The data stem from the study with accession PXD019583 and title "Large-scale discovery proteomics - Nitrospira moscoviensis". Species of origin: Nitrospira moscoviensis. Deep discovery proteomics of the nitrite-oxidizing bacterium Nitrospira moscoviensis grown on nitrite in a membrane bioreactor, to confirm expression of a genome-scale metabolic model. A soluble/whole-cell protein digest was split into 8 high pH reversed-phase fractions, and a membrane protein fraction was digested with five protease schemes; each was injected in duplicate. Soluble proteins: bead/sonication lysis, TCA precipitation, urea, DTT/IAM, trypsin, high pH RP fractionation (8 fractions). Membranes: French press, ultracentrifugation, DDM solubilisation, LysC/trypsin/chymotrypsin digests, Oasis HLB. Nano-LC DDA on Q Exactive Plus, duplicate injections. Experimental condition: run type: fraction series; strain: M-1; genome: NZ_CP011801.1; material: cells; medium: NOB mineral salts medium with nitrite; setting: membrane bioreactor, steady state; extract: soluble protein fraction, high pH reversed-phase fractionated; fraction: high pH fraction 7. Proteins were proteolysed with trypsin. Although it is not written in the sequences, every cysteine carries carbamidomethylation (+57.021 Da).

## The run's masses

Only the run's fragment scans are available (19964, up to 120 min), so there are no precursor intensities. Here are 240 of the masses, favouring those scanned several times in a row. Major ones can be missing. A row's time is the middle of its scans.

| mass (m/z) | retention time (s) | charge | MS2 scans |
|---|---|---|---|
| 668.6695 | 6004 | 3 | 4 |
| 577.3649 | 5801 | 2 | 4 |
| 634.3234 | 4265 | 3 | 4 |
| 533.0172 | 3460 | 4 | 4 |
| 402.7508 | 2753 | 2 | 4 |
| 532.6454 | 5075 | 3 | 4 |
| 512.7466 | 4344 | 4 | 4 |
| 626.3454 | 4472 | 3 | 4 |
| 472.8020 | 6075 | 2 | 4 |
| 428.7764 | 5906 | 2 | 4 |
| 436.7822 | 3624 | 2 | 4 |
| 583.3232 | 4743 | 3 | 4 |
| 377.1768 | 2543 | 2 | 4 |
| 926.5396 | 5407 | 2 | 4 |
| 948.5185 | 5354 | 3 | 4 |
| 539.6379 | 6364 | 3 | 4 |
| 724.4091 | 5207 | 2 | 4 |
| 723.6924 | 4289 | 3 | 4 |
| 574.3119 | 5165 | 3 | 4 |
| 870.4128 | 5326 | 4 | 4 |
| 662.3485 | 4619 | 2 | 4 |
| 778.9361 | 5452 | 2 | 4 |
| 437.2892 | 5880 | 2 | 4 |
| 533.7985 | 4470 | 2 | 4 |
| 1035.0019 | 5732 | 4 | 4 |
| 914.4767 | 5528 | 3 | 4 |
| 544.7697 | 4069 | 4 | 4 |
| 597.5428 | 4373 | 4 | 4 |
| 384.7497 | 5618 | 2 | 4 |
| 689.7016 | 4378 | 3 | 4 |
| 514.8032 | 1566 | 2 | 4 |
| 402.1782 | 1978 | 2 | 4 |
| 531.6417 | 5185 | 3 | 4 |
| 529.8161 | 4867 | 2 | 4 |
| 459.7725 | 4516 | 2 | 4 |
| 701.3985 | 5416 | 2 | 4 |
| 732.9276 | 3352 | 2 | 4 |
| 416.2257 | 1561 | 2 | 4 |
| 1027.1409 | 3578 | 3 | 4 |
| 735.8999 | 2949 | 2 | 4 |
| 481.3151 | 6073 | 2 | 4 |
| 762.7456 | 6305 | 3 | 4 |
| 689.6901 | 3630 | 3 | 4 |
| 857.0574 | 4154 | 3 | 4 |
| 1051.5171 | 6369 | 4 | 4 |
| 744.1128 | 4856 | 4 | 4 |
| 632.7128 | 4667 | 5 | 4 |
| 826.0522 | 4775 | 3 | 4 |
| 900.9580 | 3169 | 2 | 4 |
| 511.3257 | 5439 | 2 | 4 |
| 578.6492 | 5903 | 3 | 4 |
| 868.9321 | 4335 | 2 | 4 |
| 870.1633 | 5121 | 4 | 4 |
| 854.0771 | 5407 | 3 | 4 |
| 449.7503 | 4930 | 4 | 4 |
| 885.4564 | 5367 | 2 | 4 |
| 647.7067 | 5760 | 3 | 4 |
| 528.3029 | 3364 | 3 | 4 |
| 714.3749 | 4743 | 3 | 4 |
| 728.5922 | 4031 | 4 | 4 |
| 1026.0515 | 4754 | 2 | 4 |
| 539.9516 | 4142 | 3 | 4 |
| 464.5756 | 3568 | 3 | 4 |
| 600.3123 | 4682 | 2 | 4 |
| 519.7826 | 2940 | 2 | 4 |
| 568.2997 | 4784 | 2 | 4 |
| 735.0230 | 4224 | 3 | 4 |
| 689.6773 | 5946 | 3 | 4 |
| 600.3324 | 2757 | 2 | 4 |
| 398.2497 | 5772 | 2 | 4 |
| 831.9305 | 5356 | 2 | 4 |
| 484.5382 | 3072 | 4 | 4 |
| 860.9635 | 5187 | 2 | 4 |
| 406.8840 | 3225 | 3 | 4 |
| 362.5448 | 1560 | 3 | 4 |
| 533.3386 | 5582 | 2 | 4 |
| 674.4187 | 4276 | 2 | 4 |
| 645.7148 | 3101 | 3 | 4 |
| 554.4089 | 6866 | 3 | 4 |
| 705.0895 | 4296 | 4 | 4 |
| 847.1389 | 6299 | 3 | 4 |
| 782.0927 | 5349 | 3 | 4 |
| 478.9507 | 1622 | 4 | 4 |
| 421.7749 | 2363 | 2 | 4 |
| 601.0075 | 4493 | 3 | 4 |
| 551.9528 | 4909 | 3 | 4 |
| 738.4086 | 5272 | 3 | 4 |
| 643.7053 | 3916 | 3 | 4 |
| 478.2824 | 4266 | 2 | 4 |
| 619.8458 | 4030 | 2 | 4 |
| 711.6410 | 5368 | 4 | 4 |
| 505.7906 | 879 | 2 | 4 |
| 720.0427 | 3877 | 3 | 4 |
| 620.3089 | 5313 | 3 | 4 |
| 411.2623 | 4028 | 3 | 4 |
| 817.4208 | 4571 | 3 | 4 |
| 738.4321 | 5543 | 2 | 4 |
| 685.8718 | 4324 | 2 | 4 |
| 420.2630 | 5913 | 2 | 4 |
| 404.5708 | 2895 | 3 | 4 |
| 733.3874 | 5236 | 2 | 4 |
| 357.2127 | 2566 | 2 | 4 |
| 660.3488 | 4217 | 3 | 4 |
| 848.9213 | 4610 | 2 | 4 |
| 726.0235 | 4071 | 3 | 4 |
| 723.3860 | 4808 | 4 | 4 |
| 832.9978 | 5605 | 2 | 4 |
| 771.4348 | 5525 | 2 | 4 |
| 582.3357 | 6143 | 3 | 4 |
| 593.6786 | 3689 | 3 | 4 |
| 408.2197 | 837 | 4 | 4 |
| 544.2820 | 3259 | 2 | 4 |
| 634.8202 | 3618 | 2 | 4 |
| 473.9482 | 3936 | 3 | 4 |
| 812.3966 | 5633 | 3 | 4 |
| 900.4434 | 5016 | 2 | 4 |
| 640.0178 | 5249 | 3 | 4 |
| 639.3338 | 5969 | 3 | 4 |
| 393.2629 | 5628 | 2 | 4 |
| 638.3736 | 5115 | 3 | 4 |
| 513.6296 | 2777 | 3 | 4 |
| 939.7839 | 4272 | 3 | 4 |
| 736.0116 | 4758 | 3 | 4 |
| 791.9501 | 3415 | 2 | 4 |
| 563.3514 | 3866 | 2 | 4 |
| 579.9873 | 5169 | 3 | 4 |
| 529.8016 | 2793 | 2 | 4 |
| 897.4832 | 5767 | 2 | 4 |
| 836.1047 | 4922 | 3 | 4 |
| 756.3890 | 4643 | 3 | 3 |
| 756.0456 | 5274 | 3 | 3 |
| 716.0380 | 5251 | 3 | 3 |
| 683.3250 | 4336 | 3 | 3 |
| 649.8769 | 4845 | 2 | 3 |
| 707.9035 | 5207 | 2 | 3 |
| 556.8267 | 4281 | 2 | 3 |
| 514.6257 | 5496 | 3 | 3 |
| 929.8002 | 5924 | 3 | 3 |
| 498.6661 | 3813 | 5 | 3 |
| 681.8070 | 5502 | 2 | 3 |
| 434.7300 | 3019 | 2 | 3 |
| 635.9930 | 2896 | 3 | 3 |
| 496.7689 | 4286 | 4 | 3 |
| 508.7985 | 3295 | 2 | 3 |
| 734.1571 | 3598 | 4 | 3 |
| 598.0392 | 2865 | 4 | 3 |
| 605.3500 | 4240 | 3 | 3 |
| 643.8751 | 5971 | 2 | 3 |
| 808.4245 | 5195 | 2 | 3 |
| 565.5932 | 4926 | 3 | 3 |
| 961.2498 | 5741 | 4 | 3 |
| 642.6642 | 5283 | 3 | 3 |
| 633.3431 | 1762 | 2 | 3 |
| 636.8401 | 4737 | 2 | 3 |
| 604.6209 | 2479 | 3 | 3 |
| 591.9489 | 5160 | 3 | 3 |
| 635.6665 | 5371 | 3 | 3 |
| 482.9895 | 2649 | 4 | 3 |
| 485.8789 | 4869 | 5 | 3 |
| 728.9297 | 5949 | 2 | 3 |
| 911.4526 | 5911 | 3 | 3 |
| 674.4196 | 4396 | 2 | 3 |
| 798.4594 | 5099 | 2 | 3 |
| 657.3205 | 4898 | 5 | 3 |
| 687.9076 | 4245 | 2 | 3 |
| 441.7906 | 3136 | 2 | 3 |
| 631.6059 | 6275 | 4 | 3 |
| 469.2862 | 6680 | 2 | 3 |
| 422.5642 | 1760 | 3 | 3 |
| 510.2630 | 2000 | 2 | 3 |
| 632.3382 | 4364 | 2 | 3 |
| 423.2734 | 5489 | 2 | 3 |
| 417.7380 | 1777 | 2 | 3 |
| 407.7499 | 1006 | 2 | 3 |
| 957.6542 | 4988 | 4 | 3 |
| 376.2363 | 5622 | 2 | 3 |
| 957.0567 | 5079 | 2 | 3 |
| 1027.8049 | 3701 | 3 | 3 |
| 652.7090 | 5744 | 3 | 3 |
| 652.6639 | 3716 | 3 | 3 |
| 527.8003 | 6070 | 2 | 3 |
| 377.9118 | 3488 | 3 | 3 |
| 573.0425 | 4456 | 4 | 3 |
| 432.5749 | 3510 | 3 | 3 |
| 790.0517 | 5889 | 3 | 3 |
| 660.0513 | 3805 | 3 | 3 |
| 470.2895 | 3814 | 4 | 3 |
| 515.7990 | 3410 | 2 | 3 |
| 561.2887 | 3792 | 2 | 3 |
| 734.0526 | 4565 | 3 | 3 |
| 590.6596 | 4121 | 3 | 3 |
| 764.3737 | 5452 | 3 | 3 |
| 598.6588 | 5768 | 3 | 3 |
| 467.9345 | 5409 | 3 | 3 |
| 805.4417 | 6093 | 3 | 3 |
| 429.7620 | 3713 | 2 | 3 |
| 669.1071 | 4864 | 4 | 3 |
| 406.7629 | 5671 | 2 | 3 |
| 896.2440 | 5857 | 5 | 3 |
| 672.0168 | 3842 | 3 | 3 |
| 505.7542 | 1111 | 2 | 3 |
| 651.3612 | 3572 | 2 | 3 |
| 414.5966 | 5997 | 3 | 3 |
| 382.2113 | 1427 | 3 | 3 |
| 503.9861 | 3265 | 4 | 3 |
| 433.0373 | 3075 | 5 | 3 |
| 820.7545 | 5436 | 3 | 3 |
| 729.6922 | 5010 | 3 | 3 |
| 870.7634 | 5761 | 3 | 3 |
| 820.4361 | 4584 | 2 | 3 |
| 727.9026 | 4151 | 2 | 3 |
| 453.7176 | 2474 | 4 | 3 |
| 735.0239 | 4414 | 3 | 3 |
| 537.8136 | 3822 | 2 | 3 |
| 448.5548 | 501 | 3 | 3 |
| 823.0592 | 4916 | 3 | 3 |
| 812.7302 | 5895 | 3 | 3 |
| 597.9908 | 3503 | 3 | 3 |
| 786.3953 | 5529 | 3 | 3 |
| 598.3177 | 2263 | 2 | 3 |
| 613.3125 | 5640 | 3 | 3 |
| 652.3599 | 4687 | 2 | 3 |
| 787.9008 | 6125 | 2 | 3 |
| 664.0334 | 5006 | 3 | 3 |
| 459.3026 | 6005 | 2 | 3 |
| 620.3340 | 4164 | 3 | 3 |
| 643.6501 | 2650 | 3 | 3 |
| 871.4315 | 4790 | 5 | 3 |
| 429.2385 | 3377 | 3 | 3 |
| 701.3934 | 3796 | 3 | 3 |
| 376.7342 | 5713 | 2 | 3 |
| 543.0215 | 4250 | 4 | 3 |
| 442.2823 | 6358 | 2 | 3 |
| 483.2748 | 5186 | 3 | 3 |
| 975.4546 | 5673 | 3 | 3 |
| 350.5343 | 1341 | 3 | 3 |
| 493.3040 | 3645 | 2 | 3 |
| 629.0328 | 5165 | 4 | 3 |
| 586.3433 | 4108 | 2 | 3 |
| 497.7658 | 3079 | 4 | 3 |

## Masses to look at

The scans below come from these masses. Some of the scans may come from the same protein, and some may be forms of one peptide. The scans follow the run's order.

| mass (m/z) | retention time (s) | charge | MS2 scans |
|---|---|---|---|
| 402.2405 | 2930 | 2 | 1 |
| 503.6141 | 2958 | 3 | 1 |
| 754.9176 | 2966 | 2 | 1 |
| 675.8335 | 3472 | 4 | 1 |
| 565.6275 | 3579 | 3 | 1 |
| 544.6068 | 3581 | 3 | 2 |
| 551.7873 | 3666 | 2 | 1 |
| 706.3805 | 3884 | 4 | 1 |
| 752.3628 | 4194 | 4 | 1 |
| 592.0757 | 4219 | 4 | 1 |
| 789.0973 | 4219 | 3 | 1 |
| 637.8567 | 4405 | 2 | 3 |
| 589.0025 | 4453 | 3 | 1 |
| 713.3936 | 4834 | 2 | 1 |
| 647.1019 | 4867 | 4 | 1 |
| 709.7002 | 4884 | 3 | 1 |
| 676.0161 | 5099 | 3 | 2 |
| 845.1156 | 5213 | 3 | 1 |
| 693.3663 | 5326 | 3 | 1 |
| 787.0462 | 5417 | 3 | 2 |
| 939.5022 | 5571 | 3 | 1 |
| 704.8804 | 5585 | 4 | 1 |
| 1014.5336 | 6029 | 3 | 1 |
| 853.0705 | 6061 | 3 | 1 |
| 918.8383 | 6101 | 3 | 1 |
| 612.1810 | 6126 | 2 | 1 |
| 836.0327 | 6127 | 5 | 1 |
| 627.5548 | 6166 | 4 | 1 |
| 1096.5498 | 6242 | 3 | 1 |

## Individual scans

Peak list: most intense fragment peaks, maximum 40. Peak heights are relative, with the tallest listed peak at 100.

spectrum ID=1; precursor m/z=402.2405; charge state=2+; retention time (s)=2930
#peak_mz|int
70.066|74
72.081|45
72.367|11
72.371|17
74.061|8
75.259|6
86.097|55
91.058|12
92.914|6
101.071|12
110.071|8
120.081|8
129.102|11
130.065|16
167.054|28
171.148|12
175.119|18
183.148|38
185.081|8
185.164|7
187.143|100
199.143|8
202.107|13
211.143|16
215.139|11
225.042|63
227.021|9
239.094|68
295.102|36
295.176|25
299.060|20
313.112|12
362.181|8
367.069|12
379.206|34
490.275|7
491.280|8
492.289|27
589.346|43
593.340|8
Fragment assignments:
mz,ion
175.119,y1+
379.206,y3+
492.289,y4+
589.346,y5+
295.176,y5++
215.139,b2+
362.181,y3-NH3+
74.061,a1+
187.143,a2+
183.148,int IP-CO
211.143,int IP
70.066,immonium P
86.097,immonium L/I
120.081,immonium F
Proposed peptides:
#1 TIPLFGR, 95%

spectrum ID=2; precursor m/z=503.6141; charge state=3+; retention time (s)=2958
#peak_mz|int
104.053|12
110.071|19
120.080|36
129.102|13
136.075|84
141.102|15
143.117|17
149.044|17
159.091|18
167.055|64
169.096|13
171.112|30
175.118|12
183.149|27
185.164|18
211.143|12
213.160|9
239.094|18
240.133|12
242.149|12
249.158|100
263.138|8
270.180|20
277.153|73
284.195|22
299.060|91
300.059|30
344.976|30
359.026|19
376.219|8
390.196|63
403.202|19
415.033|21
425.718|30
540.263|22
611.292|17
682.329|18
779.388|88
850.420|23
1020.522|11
Fragment assignments:
mz,ion
175.118,y1+
403.202,y4+
540.263,y5+
611.292,y6+
682.329,y7+
779.388,y8+
390.196,y8++
850.420,y9+
425.718,y9++
1020.522,y11+
277.153,b2+
376.219,b3+
249.158,a2+
141.102,int AP-CO
143.117,int LG-CO
169.096,int AP
171.112,int LG
185.164,int VL-CO
213.160,int VL
240.133,int APA
242.149,int GLA
263.138,int YV
270.180,int VLG
284.195,int LGL
110.071,immonium H
136.075,immonium Y
Proposed peptides:
#1 LYVLGLAPAAHGGNR, 99%

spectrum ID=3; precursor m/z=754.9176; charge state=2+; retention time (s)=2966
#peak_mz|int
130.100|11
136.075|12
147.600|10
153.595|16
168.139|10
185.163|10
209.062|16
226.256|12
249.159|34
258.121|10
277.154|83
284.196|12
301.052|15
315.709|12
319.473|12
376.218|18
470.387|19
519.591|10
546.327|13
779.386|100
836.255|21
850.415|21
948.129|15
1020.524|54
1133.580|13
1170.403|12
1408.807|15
Same neutral mass as scan 2, in a different charge state and at about the same time. The peaks in common include scan 2's b2+, b3+, y8+, y9+ and y11+.
Fragment assignments:
mz,ion
779.386,y8+
850.415,y9+
1020.524,y11+
277.154,b2+
376.218,b3+
546.327,b5+
249.159,a2+
284.196,int LGL
136.075,immonium Y
Proposed peptides:
#1 LYVLGLAPAAHGGNR, 90%

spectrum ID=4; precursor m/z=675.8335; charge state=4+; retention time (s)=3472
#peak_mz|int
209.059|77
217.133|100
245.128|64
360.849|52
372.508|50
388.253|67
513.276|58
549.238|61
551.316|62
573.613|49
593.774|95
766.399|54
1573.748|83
Fragment assignments:
mz,ion
388.253,y3+
551.316,y4+
513.276,y8++
593.774,b11-NH3++
Proposed peptides:
#1 QHQTHTSNPTAVGTGGTPFMVYLQK, 60%
#2 another sequence or form, 40%

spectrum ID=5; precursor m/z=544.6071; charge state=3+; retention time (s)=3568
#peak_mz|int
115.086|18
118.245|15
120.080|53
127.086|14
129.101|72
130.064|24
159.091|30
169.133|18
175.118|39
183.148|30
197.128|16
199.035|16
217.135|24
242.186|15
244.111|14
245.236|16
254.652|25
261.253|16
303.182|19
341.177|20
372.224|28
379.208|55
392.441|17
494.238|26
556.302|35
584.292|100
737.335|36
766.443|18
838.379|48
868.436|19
Fragment assignments:
mz,ion
175.118,y1+
379.208,y3+
494.238,y4+
737.335,y6+
838.379,y7+
584.292,b5+
341.177,b6++
556.302,a5+
120.080,immonium F
159.091,immonium W
Proposed peptides:
#1 AQRPMPITGWDGFR, 99%

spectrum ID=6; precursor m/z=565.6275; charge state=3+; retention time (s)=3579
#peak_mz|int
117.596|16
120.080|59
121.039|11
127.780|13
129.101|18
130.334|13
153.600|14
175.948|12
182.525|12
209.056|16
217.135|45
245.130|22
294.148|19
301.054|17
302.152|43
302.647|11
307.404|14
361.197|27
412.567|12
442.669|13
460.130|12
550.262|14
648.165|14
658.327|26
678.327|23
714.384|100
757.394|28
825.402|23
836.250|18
Fragment assignments:
mz,ion
361.197,y2+
294.148,y4++
658.327,y5+
757.394,y6+
678.327,b8+
825.402,b9+
302.152,b7-H2O++
302.647,b7-NH3++
120.080,immonium F
Proposed peptides:
#1 AGHVANAGFIVAPEWR, 90%

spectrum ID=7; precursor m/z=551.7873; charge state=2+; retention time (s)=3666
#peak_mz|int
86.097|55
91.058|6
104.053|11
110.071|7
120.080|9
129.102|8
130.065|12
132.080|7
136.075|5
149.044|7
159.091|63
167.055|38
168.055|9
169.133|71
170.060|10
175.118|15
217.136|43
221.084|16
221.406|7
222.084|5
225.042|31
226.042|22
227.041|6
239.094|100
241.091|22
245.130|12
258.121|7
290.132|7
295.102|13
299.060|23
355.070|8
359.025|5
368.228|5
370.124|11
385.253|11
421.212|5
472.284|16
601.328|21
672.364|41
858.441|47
Fragment assignments:
mz,ion
175.118,y1+
385.253,y3+
472.284,y4+
601.328,y5+
672.364,y6+
858.441,y7+
245.130,b2+
368.228,y3-NH3+
421.212,y7-NH3++
217.136,a2+
258.121,int WA
86.097,immonium L/I
104.053,immonium M
159.091,immonium W
Proposed peptides:
#1 LMWAESPLR, 99%

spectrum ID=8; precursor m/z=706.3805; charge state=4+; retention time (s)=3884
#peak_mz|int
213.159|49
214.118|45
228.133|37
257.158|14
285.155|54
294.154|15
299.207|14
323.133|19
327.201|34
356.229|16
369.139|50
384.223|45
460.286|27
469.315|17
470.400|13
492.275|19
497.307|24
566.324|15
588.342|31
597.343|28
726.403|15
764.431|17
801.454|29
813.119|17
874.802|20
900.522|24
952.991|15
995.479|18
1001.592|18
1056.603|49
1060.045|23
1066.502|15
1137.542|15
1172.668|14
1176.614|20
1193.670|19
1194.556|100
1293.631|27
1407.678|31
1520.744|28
Fragment assignments:
mz,ion
460.286,y4+
588.342,y5+
801.454,y7+
900.522,y8+
1056.603,y10+
1193.670,y11+
597.343,y11++
874.802,y24+++
257.158,y2-NH3+
356.229,y3-NH3+
369.139,b4-H2O+
952.991,b18-H2O++
1060.045,b20-NH3++
294.154,int HGV
Proposed peptides:
#1 EAADFLGPRPVPEHLHGVVNVQSVVR, 90%
Likely interfering peptide: IVGGVAVINVGAATETEMKEK [z=3] - b2+ 213.159, b4+ 327.201, b6+ 497.307, y9+ 1066.502, y10+ 1137.542, y11+ 1194.556, y12+ 1293.631, y13+ 1407.678

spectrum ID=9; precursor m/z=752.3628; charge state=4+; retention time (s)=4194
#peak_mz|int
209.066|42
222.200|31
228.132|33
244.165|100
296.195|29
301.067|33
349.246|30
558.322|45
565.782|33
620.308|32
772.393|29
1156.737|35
Fragment assignments:
mz,ion
244.165,y2+
772.393,y13++
Proposed peptides:
#1 GFLPPDPCDHLPDCDTLNQLGRELPK selected as M+2, 60%
#2 another sequence or form, 40%

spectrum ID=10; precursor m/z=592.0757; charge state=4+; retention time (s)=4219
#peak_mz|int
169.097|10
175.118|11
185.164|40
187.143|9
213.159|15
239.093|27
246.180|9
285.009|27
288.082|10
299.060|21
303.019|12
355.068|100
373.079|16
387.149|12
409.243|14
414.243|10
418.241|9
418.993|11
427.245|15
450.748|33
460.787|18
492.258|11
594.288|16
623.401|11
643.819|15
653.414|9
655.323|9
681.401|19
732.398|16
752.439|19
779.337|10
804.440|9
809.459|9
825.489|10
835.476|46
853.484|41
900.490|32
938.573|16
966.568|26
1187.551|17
Fragment assignments:
mz,ion
246.180,y2+
409.243,y3+
732.398,y6+
900.490,y8+
450.748,y8++
594.288,y11++
643.819,y12++
414.243,b4+
681.401,b7+
752.439,b8+
853.484,b9+
427.245,b9++
966.568,b10+
835.476,b9-H2O+
418.241,b9-H2O++
825.489,a9+
938.573,a10+
169.097,int PA
185.164,int LV-CO
213.159,int LV
288.082,int GDD
387.149,int VGDD
492.258,int PASHV
Proposed peptides:
#1 SGIRPGLATILVGDDPASHVYVK, 99%

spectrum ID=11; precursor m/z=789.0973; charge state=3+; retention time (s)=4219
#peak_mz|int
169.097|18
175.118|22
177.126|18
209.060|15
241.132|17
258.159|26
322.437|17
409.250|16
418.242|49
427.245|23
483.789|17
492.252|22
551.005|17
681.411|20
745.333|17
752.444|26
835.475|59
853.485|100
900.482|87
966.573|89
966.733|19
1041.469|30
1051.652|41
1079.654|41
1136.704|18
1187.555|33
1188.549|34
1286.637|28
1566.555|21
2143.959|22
Same neutral mass as scan 10, at another charge and at about the same time. Shared peaks include that scan's b7+, b8+, b9+, b9++, b10+, y3+ and y8+.
Fragment assignments:
mz,ion
409.250,y3+
900.482,y8+
1187.555,y11+
1286.637,y12+
681.411,b7+
752.444,b8+
853.485,b9+
427.245,b9++
966.573,b10+
483.789,b10++
1079.654,b11+
835.475,b9-H2O+
418.242,b9-H2O++
169.097,int PA
1188.549,y11+ iso1
Proposed peptides:
#1 SGIRPGLATILVGDDPASHVYVK, 90%

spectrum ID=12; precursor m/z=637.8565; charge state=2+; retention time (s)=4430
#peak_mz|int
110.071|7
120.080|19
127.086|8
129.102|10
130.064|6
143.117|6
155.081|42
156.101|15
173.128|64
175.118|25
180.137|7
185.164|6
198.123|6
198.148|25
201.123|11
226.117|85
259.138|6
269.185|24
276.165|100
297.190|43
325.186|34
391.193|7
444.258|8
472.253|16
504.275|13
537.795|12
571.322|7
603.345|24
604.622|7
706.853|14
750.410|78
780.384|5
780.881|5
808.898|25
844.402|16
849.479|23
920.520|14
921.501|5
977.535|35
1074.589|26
Fragment assignments:
mz,ion
175.118,y1+
276.165,y2+
391.193,y3+
504.275,y4+
603.345,y5+
750.410,y6+
849.479,y7+
920.520,y8+
977.535,y9+
1074.589,y10+
537.795,y10++
201.123,b2+
259.138,y2-NH3+
173.128,a2+
127.086,int PG-CO
155.081,int PG
226.117,int PGA
325.186,int PGAV
472.253,int PGAVF
571.322,int PGAVFV
120.080,immonium F
Proposed peptides:
#1 SLPGAVFVLDTR, 99%

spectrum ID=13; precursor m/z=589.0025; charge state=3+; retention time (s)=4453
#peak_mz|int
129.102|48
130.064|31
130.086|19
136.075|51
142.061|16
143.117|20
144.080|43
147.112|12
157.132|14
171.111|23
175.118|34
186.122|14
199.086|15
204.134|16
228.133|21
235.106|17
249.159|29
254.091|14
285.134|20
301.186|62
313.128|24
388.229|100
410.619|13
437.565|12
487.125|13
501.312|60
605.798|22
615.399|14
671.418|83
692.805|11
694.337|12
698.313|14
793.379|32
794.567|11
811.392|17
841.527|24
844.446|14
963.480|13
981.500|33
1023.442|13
Fragment assignments:
mz,ion
175.118,y1+
388.229,y4+
501.312,y5+
671.418,y7+
841.527,y9+
698.313,b7+
811.392,b8+
981.500,b10+
793.379,b8-H2O+
963.480,b10-H2O+
228.133,int GIG
Proposed peptides:
#1 GSLEHSSIIGIGLIGVGR, 90%

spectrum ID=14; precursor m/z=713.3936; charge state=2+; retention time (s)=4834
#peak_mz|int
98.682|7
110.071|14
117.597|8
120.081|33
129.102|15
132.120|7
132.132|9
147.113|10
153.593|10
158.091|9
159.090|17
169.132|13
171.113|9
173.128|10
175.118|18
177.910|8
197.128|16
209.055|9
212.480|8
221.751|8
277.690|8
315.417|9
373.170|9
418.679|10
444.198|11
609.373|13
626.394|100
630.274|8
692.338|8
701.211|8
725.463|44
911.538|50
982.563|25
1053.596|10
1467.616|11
Fragment assignments:
mz,ion
175.118,y1+
626.394,y6+
725.463,y7+
911.538,y8+
171.113,b2+
373.170,b4+
158.091,y1-NH3+
609.373,y6-NH3+
169.132,int VP-CO
197.128,int VP
159.090,immonium W
Proposed peptides:
#1 LGSDAAWVPILAGR, 90%

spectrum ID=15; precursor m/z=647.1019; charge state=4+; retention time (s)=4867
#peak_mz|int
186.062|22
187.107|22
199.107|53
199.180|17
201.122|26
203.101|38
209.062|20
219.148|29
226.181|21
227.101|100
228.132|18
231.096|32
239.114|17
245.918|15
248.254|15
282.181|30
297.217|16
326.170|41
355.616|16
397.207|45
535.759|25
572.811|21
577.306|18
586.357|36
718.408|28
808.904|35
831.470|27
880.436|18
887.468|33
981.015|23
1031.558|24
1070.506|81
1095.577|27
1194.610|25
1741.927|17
Fragment assignments:
mz,ion
1070.506,y12+
535.759,y12++
981.015,y20++
187.107,b2+
887.468,y18-NH3++
282.181,b3-H2O+
228.132,int GGI
326.170,int PEV
397.207,int PEVA
Proposed peptides:
#1 VSLPEVAVQILHTKPGGIDESGGGPK, 60%
#2 another sequence or form, 40%

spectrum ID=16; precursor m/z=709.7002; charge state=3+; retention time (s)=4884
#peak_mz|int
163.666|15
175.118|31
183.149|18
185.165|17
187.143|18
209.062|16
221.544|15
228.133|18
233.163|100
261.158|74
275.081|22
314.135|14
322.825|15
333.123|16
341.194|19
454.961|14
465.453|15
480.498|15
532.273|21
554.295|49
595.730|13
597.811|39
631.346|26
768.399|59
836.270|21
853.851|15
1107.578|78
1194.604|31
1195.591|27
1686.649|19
Fragment assignments:
mz,ion
175.118,y1+
532.273,y4+
631.346,y5+
768.399,y6+
1107.578,y9+
554.295,y9++
1194.604,y10+
597.811,y10++
261.158,b2+
233.163,a2+
228.133,int IN
275.081,int NC
314.135,int SPE
333.123,int CAT
Proposed peptides:
#1 LFINCATLSPEIHVDIER, 90%

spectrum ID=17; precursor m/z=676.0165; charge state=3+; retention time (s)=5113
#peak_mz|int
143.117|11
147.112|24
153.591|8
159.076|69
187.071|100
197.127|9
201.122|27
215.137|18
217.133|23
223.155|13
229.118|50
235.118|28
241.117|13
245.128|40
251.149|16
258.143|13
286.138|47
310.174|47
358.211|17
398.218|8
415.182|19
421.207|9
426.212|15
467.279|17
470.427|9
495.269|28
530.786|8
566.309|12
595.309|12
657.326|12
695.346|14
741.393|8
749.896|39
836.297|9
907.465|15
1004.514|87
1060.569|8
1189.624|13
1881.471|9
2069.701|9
Fragment assignments:
mz,ion
147.112,y1+
310.174,y2+
657.326,y5+
907.465,y7+
1004.514,y8+
749.896,y12++
187.071,b2+
286.138,b3+
415.182,b4+
421.207,y3-H2O+
159.076,a2+
258.143,a3+
201.122,int VE-CO
217.133,int PF-CO
223.155,int LH-CO
229.118,int VE
235.118,int HP
245.128,int PF
251.149,int LH
358.211,int LPF
398.218,int FLH
495.269,int PFLH
566.309,int PHLFA
695.346,int PHLFAE
Proposed peptides:
#1 DAVELPFLHPHLFAEYK, 99%

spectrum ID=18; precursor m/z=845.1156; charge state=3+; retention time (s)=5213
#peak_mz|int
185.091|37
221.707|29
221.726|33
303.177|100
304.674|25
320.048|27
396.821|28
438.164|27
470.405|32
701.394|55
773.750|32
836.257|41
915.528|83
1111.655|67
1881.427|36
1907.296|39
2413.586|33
Fragment assignments:
mz,ion
303.177,y2+
701.394,y6+
915.528,y8+
1111.655,y10+
185.091,b2+
Proposed peptides:
#1 SPTFPIHAALQDGSPVTLVLADQR, 60%
#2 another sequence or form, 40%

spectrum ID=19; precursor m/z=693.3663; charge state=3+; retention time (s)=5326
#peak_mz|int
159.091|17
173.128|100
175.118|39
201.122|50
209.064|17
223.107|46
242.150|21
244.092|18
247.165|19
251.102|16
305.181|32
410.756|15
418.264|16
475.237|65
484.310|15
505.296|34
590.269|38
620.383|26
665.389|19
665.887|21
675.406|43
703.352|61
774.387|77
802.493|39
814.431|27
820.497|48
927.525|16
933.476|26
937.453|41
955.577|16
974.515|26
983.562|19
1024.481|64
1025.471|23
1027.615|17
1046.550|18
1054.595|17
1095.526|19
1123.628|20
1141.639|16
Fragment assignments:
mz,ion
175.118,y1+
475.237,y3+
590.269,y4+
703.352,y5+
774.387,y6+
937.453,y7+
1024.481,y8+
1095.526,y9+
620.383,b6+
820.497,b8+
410.756,b8++
983.562,b9+
1054.595,b10+
1141.639,b11+
802.493,b8-H2O+
1123.628,b11-H2O+
223.107,int SY-CO
251.102,int SY
159.091,immonium W
Proposed peptides:
#1 LGRPPVLSYASYALDNWR, 99%
Likely interfering peptide: SLNEIKEILSEM[+15.9949]GLSLGTK [z=3] - b2+ 201.122, y3+ 305.181, y4+ 418.264, y5+ 505.296, y7+ 675.406, b7+ 814.431

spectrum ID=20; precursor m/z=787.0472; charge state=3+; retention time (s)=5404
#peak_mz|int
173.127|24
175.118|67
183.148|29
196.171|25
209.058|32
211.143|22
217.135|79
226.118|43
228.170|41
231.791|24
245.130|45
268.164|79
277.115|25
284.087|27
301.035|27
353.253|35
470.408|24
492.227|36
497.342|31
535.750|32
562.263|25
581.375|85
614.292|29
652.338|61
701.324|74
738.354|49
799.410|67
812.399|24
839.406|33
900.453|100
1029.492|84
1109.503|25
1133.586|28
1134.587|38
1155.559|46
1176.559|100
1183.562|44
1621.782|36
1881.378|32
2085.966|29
Fragment assignments:
mz,ion
175.118,y1+
652.338,y6+
799.410,y7+
900.453,y8+
1029.492,y9+
1176.559,y10+
614.292,b5+
701.324,b6+
492.227,b9++
535.750,b10++
1183.562,b11+
Proposed peptides:
#1 LRNDDSPQGSLFETFTSAAFR, 99%

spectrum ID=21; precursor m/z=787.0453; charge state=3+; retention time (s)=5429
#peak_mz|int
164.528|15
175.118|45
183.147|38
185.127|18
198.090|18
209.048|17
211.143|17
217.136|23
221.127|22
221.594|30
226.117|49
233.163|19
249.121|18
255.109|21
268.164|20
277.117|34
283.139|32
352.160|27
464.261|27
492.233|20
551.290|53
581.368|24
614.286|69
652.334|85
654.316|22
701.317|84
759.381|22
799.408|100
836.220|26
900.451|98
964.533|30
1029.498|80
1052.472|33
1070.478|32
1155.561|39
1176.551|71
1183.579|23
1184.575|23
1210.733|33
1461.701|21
Same precursor as scan 20 and at about the same time. The peaks in common include that scan's b9++, b11+, y1+, y6+, y7+, y8+, y9+ and y10+.
Fragment assignments:
mz,ion
175.118,y1+
464.261,y4+
551.290,y5+
652.334,y6+
799.408,y7+
900.451,y8+
1029.498,y9+
1176.551,y10+
614.286,b5+
701.317,b6+
492.233,b9++
1070.478,b10+
1183.579,b11+
1052.472,b10-H2O+
1155.561,a11+
221.127,int TF-CO
226.117,int PQ
249.121,int TF
277.117,int FE
283.139,int PQG
1184.575,b11+ iso1
Proposed peptides:
#1 LRNDDSPQGSLFETFTSAAFR, 99%

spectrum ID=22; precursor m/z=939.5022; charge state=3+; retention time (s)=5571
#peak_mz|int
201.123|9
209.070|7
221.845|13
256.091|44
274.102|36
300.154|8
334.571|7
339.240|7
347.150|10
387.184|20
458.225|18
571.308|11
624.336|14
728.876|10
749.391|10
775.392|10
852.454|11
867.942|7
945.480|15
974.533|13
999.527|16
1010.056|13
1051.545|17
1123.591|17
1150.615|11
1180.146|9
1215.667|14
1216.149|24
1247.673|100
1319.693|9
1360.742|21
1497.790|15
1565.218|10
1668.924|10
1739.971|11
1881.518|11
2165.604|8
Fragment assignments:
mz,ion
852.454,y7+
1051.545,y9+
1150.615,y10+
1247.673,y11+
624.336,y11++
1360.742,y12+
1497.790,y13+
1123.591,y21++
1180.146,y22++
1215.667,y23++
274.102,b3+
387.184,b4+
458.225,b5+
571.308,b6+
1319.693,b14+
728.876,b15++
256.091,b3-H2O+
974.533,b20-NH3++
1010.056,b21-NH3++
300.154,int ALD
Proposed peptides:
#1 DSAIALDLAAHAGLHLPVAQATLTQYR, 90%

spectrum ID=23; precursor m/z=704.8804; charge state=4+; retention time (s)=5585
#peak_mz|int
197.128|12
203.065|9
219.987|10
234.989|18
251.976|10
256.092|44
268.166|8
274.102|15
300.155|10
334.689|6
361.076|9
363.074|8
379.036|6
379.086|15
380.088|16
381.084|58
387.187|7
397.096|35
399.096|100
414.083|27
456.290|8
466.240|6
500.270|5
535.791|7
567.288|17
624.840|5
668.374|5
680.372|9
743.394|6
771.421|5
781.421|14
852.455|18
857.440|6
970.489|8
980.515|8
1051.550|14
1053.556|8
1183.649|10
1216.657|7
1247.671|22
Same neutral mass as scan 22, at another charge and at about the same time. Recurring here: scan 22's b3+, b4+, y7+, y9+ and y11+.
Fragment assignments:
mz,ion
466.240,y3+
567.288,y4+
680.372,y5+
781.421,y6+
852.455,y7+
980.515,y8+
1051.550,y9+
1247.671,y11+
203.065,b2+
274.102,b3+
387.187,b4+
256.092,b3-H2O+
268.166,int PVA
300.155,int ALD
Proposed peptides:
#1 DSAIALDLAAHAGLHLPVAQATLTQYR, 90%

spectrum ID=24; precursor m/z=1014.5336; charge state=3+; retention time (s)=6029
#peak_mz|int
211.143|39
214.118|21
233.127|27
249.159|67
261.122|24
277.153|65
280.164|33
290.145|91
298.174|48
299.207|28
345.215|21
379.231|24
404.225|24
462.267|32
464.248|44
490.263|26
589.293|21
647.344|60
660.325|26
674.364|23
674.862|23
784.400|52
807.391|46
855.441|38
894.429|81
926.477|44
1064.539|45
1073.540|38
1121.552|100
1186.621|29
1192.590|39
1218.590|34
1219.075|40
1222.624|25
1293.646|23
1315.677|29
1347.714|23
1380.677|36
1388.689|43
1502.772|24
Fragment assignments:
mz,ion
290.145,y2+
589.293,y5+
660.325,y6+
807.391,y7+
894.429,y8+
1064.539,y10+
1121.552,y11+
1192.590,y12+
1293.646,y13+
1380.677,y14+
1222.624,y24++
1315.677,y26++
298.174,b3+
280.164,b3-H2O+
211.143,int LP
Proposed peptides:
#1 SLPISVVSPRPVDEAISTAGGISFAALDDR selected as M+1, 90%

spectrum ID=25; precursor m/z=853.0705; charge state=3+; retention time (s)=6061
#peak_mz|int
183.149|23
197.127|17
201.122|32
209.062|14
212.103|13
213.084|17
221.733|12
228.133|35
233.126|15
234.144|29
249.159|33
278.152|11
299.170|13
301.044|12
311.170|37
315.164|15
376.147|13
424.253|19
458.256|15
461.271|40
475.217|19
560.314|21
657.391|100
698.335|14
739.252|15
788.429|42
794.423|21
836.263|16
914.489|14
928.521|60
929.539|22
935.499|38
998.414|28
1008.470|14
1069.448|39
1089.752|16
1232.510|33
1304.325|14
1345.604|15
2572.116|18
Fragment assignments:
mz,ion
234.144,y2+
461.271,y4+
657.391,y6+
788.429,y7+
935.499,y8+
998.414,b9+
1069.448,b10+
1232.510,b11+
1345.604,b12+
249.159,a2+
197.127,int PV
201.122,int LS
213.084,int DP
228.133,int LN
311.170,int PVN
315.164,int NLS
424.253,int PVNL
Proposed peptides:
#1 YLDDPDHAAAYLNYFMPVNLSK, 90%

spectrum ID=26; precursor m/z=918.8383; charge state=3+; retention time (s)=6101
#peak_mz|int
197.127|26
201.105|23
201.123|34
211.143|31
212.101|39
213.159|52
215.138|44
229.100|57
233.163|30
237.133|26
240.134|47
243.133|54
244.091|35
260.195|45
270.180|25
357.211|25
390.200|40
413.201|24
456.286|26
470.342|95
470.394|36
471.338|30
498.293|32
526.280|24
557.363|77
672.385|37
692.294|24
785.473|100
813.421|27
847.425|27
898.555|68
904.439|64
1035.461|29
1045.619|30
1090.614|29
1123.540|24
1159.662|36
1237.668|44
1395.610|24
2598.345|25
Fragment assignments:
mz,ion
260.195,y2+
557.363,y5+
672.385,y6+
785.473,y7+
898.555,y8+
1045.619,y9+
1159.662,y10+
213.159,b2+
270.180,b3+
1090.614,b11+
357.211,int VGTV
413.201,int IDSP
Proposed peptides:
#1 IVGTVVVHN[+0.9840]GLFQTENFIIDSPILK, 90%

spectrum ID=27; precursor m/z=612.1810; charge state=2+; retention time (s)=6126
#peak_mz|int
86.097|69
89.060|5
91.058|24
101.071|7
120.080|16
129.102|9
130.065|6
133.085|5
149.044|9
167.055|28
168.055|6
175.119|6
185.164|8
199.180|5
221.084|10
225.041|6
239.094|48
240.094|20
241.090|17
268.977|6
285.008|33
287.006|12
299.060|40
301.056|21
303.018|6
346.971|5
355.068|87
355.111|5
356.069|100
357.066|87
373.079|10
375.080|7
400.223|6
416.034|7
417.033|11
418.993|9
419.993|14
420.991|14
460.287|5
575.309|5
Fragment assignments: no assignments
Proposed peptides: no peptide assigned

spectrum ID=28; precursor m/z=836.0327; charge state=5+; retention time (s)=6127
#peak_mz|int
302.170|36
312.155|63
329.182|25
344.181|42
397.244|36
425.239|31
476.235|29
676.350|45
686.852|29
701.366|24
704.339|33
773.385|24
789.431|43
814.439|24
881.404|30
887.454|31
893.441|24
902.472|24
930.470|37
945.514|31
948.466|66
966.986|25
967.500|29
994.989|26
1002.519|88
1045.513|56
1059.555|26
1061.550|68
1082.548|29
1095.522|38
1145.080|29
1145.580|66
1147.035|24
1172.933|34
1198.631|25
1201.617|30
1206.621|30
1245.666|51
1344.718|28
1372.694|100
Fragment assignments: no assignments
Proposed peptides: no reliable match

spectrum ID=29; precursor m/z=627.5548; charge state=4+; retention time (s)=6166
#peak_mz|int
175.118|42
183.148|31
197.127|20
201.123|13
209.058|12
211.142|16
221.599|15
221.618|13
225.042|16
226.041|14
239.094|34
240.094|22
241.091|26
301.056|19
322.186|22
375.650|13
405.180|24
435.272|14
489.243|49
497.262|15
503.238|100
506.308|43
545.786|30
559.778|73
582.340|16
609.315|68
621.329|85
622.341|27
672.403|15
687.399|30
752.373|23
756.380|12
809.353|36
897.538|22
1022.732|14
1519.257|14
Fragment assignments:
mz,ion
175.118,y1+
322.186,y2+
435.272,y3+
506.308,y4+
621.329,y5+
752.373,y6+
809.353,b7+
405.180,b7++
503.238,b9++
559.778,b10++
609.315,b11++
756.380,b13++
197.127,int PV
Proposed peptides:
#1 ERAEEGHPVIVFFDEMDALFR, 99%

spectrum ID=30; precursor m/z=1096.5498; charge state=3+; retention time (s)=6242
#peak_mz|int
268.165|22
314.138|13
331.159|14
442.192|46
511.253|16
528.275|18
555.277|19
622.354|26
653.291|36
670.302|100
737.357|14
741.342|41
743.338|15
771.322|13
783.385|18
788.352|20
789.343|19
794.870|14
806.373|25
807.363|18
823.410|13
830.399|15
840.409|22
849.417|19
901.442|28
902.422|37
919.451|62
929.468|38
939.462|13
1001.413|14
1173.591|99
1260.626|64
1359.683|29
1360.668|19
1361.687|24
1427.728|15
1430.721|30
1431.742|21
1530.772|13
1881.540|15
Fragment assignments:
mz,ion
268.165,y4++
622.354,y5+
929.468,y8+
1173.591,y10+
1260.626,y11+
1359.683,y12+
1430.721,y13+
528.275,b6+
806.373,b8+
919.451,b9+
511.253,b6-NH3+
788.352,b8-H2O+
789.343,b8-NH3+
901.442,b9-H2O+
902.422,b9-NH3+
442.192,int PTDQ
555.277,int PTDQL
670.302,int PTDQLD
Proposed peptides:
#1 ITAAGNYDLPTDQLDAVVAVSPFGSYSQFLK, 90%

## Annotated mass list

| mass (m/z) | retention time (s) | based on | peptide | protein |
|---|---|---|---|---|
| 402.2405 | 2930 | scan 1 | TIPLFGR | YhdP central domain-containing protein (A0A0K2GFA7) |
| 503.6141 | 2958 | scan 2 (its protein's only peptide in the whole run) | LYVLGLAPAAHGGNR | Type-5 uracil-DNA glycosylase (A0A0K2G8C0) (rests on one peptide) |
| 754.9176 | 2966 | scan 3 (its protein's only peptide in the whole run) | LYVLGLAPAAHGGNR | Type-5 uracil-DNA glycosylase (A0A0K2G8C0) (rests on one peptide) |
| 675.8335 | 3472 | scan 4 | QHQTHTSNPTAVGTGGTPFMVYLQK (uncertain) | Indoleamine 2,3-dioxygenase (A0A0K2G855), if the peptide is right |
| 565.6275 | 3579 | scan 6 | AGHVANAGFIVAPEWR | GCN5-related N-acetyltransferase (A0A0K2G8C5) |
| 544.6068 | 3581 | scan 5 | AQRPMPITGWDGFR | Putative Oxidoreductase, GFO/IDH/MOCA family (A0A0K2GCG9) |
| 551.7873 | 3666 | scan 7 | LMWAESPLR | Rhodanese domain-containing protein (A0A0K2GA36) |
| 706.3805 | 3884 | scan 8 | EAADFLGPRPVPEHLHGVVNVQSVVR | YhdP central domain-containing protein (A0A0K2GFA7) |
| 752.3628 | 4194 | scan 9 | GFLPPDPCDHLPDCDTLNQLGRELPK selected as M+2 (uncertain) | Indoleamine 2,3-dioxygenase (A0A0K2G855), if the peptide is right |
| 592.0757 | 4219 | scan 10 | SGIRPGLATILVGDDPASHVYVK | folD |
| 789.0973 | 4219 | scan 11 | SGIRPGLATILVGDDPASHVYVK | folD |
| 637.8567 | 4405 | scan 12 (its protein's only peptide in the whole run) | SLPGAVFVLDTR | rpsB (rests on one peptide) |
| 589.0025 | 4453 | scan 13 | GSLEHSSIIGIGLIGVGR | Putative Oxidoreductase, GFO/IDH/MOCA family (A0A0K2GCG9) |
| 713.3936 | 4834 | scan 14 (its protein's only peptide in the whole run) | LGSDAAWVPILAGR | Putative Oxidoreductase with FAD/NAD(P)-binding domain (A0A0K2GBY1) (rests on one peptide) |
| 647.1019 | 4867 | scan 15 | VSLPEVAVQILHTKPGGIDESGGGPK (uncertain) | Rhodanese domain-containing protein (A0A0K2GA36), if the peptide is right |
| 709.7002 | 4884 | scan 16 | LFINCATLSPEIHVDIER | Putative 3-hydroxyisobutyrate dehydrogenase (A0A0K2GCR0) |
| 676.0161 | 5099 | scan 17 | DAVELPFLHPHLFAEYK | arc |
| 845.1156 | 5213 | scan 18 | SPTFPIHAALQDGSPVTLVLADQR (uncertain) | GCN5-related N-acetyltransferase (A0A0K2G8C5), if the peptide is right |
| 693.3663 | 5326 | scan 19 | LGRPPVLSYASYALDNWR | Indoleamine 2,3-dioxygenase (A0A0K2G855) |
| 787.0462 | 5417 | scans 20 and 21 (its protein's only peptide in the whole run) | LRNDDSPQGSLFETFTSAAFR | Putative Peptidase M16 (A0A0K2GJ59) (rests on one peptide) |
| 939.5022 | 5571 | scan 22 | DSAIALDLAAHAGLHLPVAQATLTQYR | Putative 3-hydroxyisobutyrate dehydrogenase (A0A0K2GCR0) |
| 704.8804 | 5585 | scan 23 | DSAIALDLAAHAGLHLPVAQATLTQYR | Putative 3-hydroxyisobutyrate dehydrogenase (A0A0K2GCR0) |
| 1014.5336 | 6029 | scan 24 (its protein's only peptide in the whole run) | SLPISVVSPRPVDEAISTAGGISFAALDDR selected as M+1 | Putative Oxidoreductase with FAD/NAD(P)-binding domain (A0A0K2GBY1) (rests on one peptide) |
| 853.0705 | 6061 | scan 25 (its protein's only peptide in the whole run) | YLDDPDHAAAYLNYFMPVNLSK | Methyltransferase domain-containing protein (A0A0K2G861) (rests on one peptide) |
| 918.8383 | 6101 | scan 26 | IVGTVVVHN[+0.9840]GLFQTENFIIDSPILK | YhdP central domain-containing protein (A0A0K2GFA7) |
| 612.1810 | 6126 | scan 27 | unknown | - |
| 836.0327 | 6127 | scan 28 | unknown | - |
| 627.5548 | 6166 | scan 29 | ERAEEGHPVIVFFDEMDALFR | arc |
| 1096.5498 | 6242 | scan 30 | ITAAGNYDLPTDQLDAVVAVSPFGSYSQFLK | YhdP central domain-containing protein (A0A0K2GFA7) |

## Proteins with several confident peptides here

- Scans 1, 8, 26 and 30: 4 peptides of YhdP central domain-containing protein (NITMOv2_3250, A0A0K2GFA7). These scans cover residues 250-275 and 977-1039 of its 1119 residues.
- Scans 5 and 13: 2 peptides of Putative Oxidoreductase, GFO/IDH/MOCA family (NITMOv2_2240, A0A0K2GCG9). These scans cover residues 2-19 and 294-307 of its 336 residues.
- Scans 14 and 24: 2 peptides of Putative Oxidoreductase with FAD/NAD(P)-binding domain (NITMOv2_2036, A0A0K2GBY1). These scans cover residues 155-168 and 316-345 of its 401 residues.
- Scans 16, 22 and 23: 2 peptides of Putative 3-hydroxyisobutyrate dehydrogenase (NITMOv2_2331, A0A0K2GCR0). These scans cover residues 95-112 and 245-271 of its 296 residues.
- Scans 17 and 29: 2 peptides of Proteasome-associated ATPase (arc, A0A0K2GG68). These scans cover residues 252-268 and 341-361 of its 589 residues.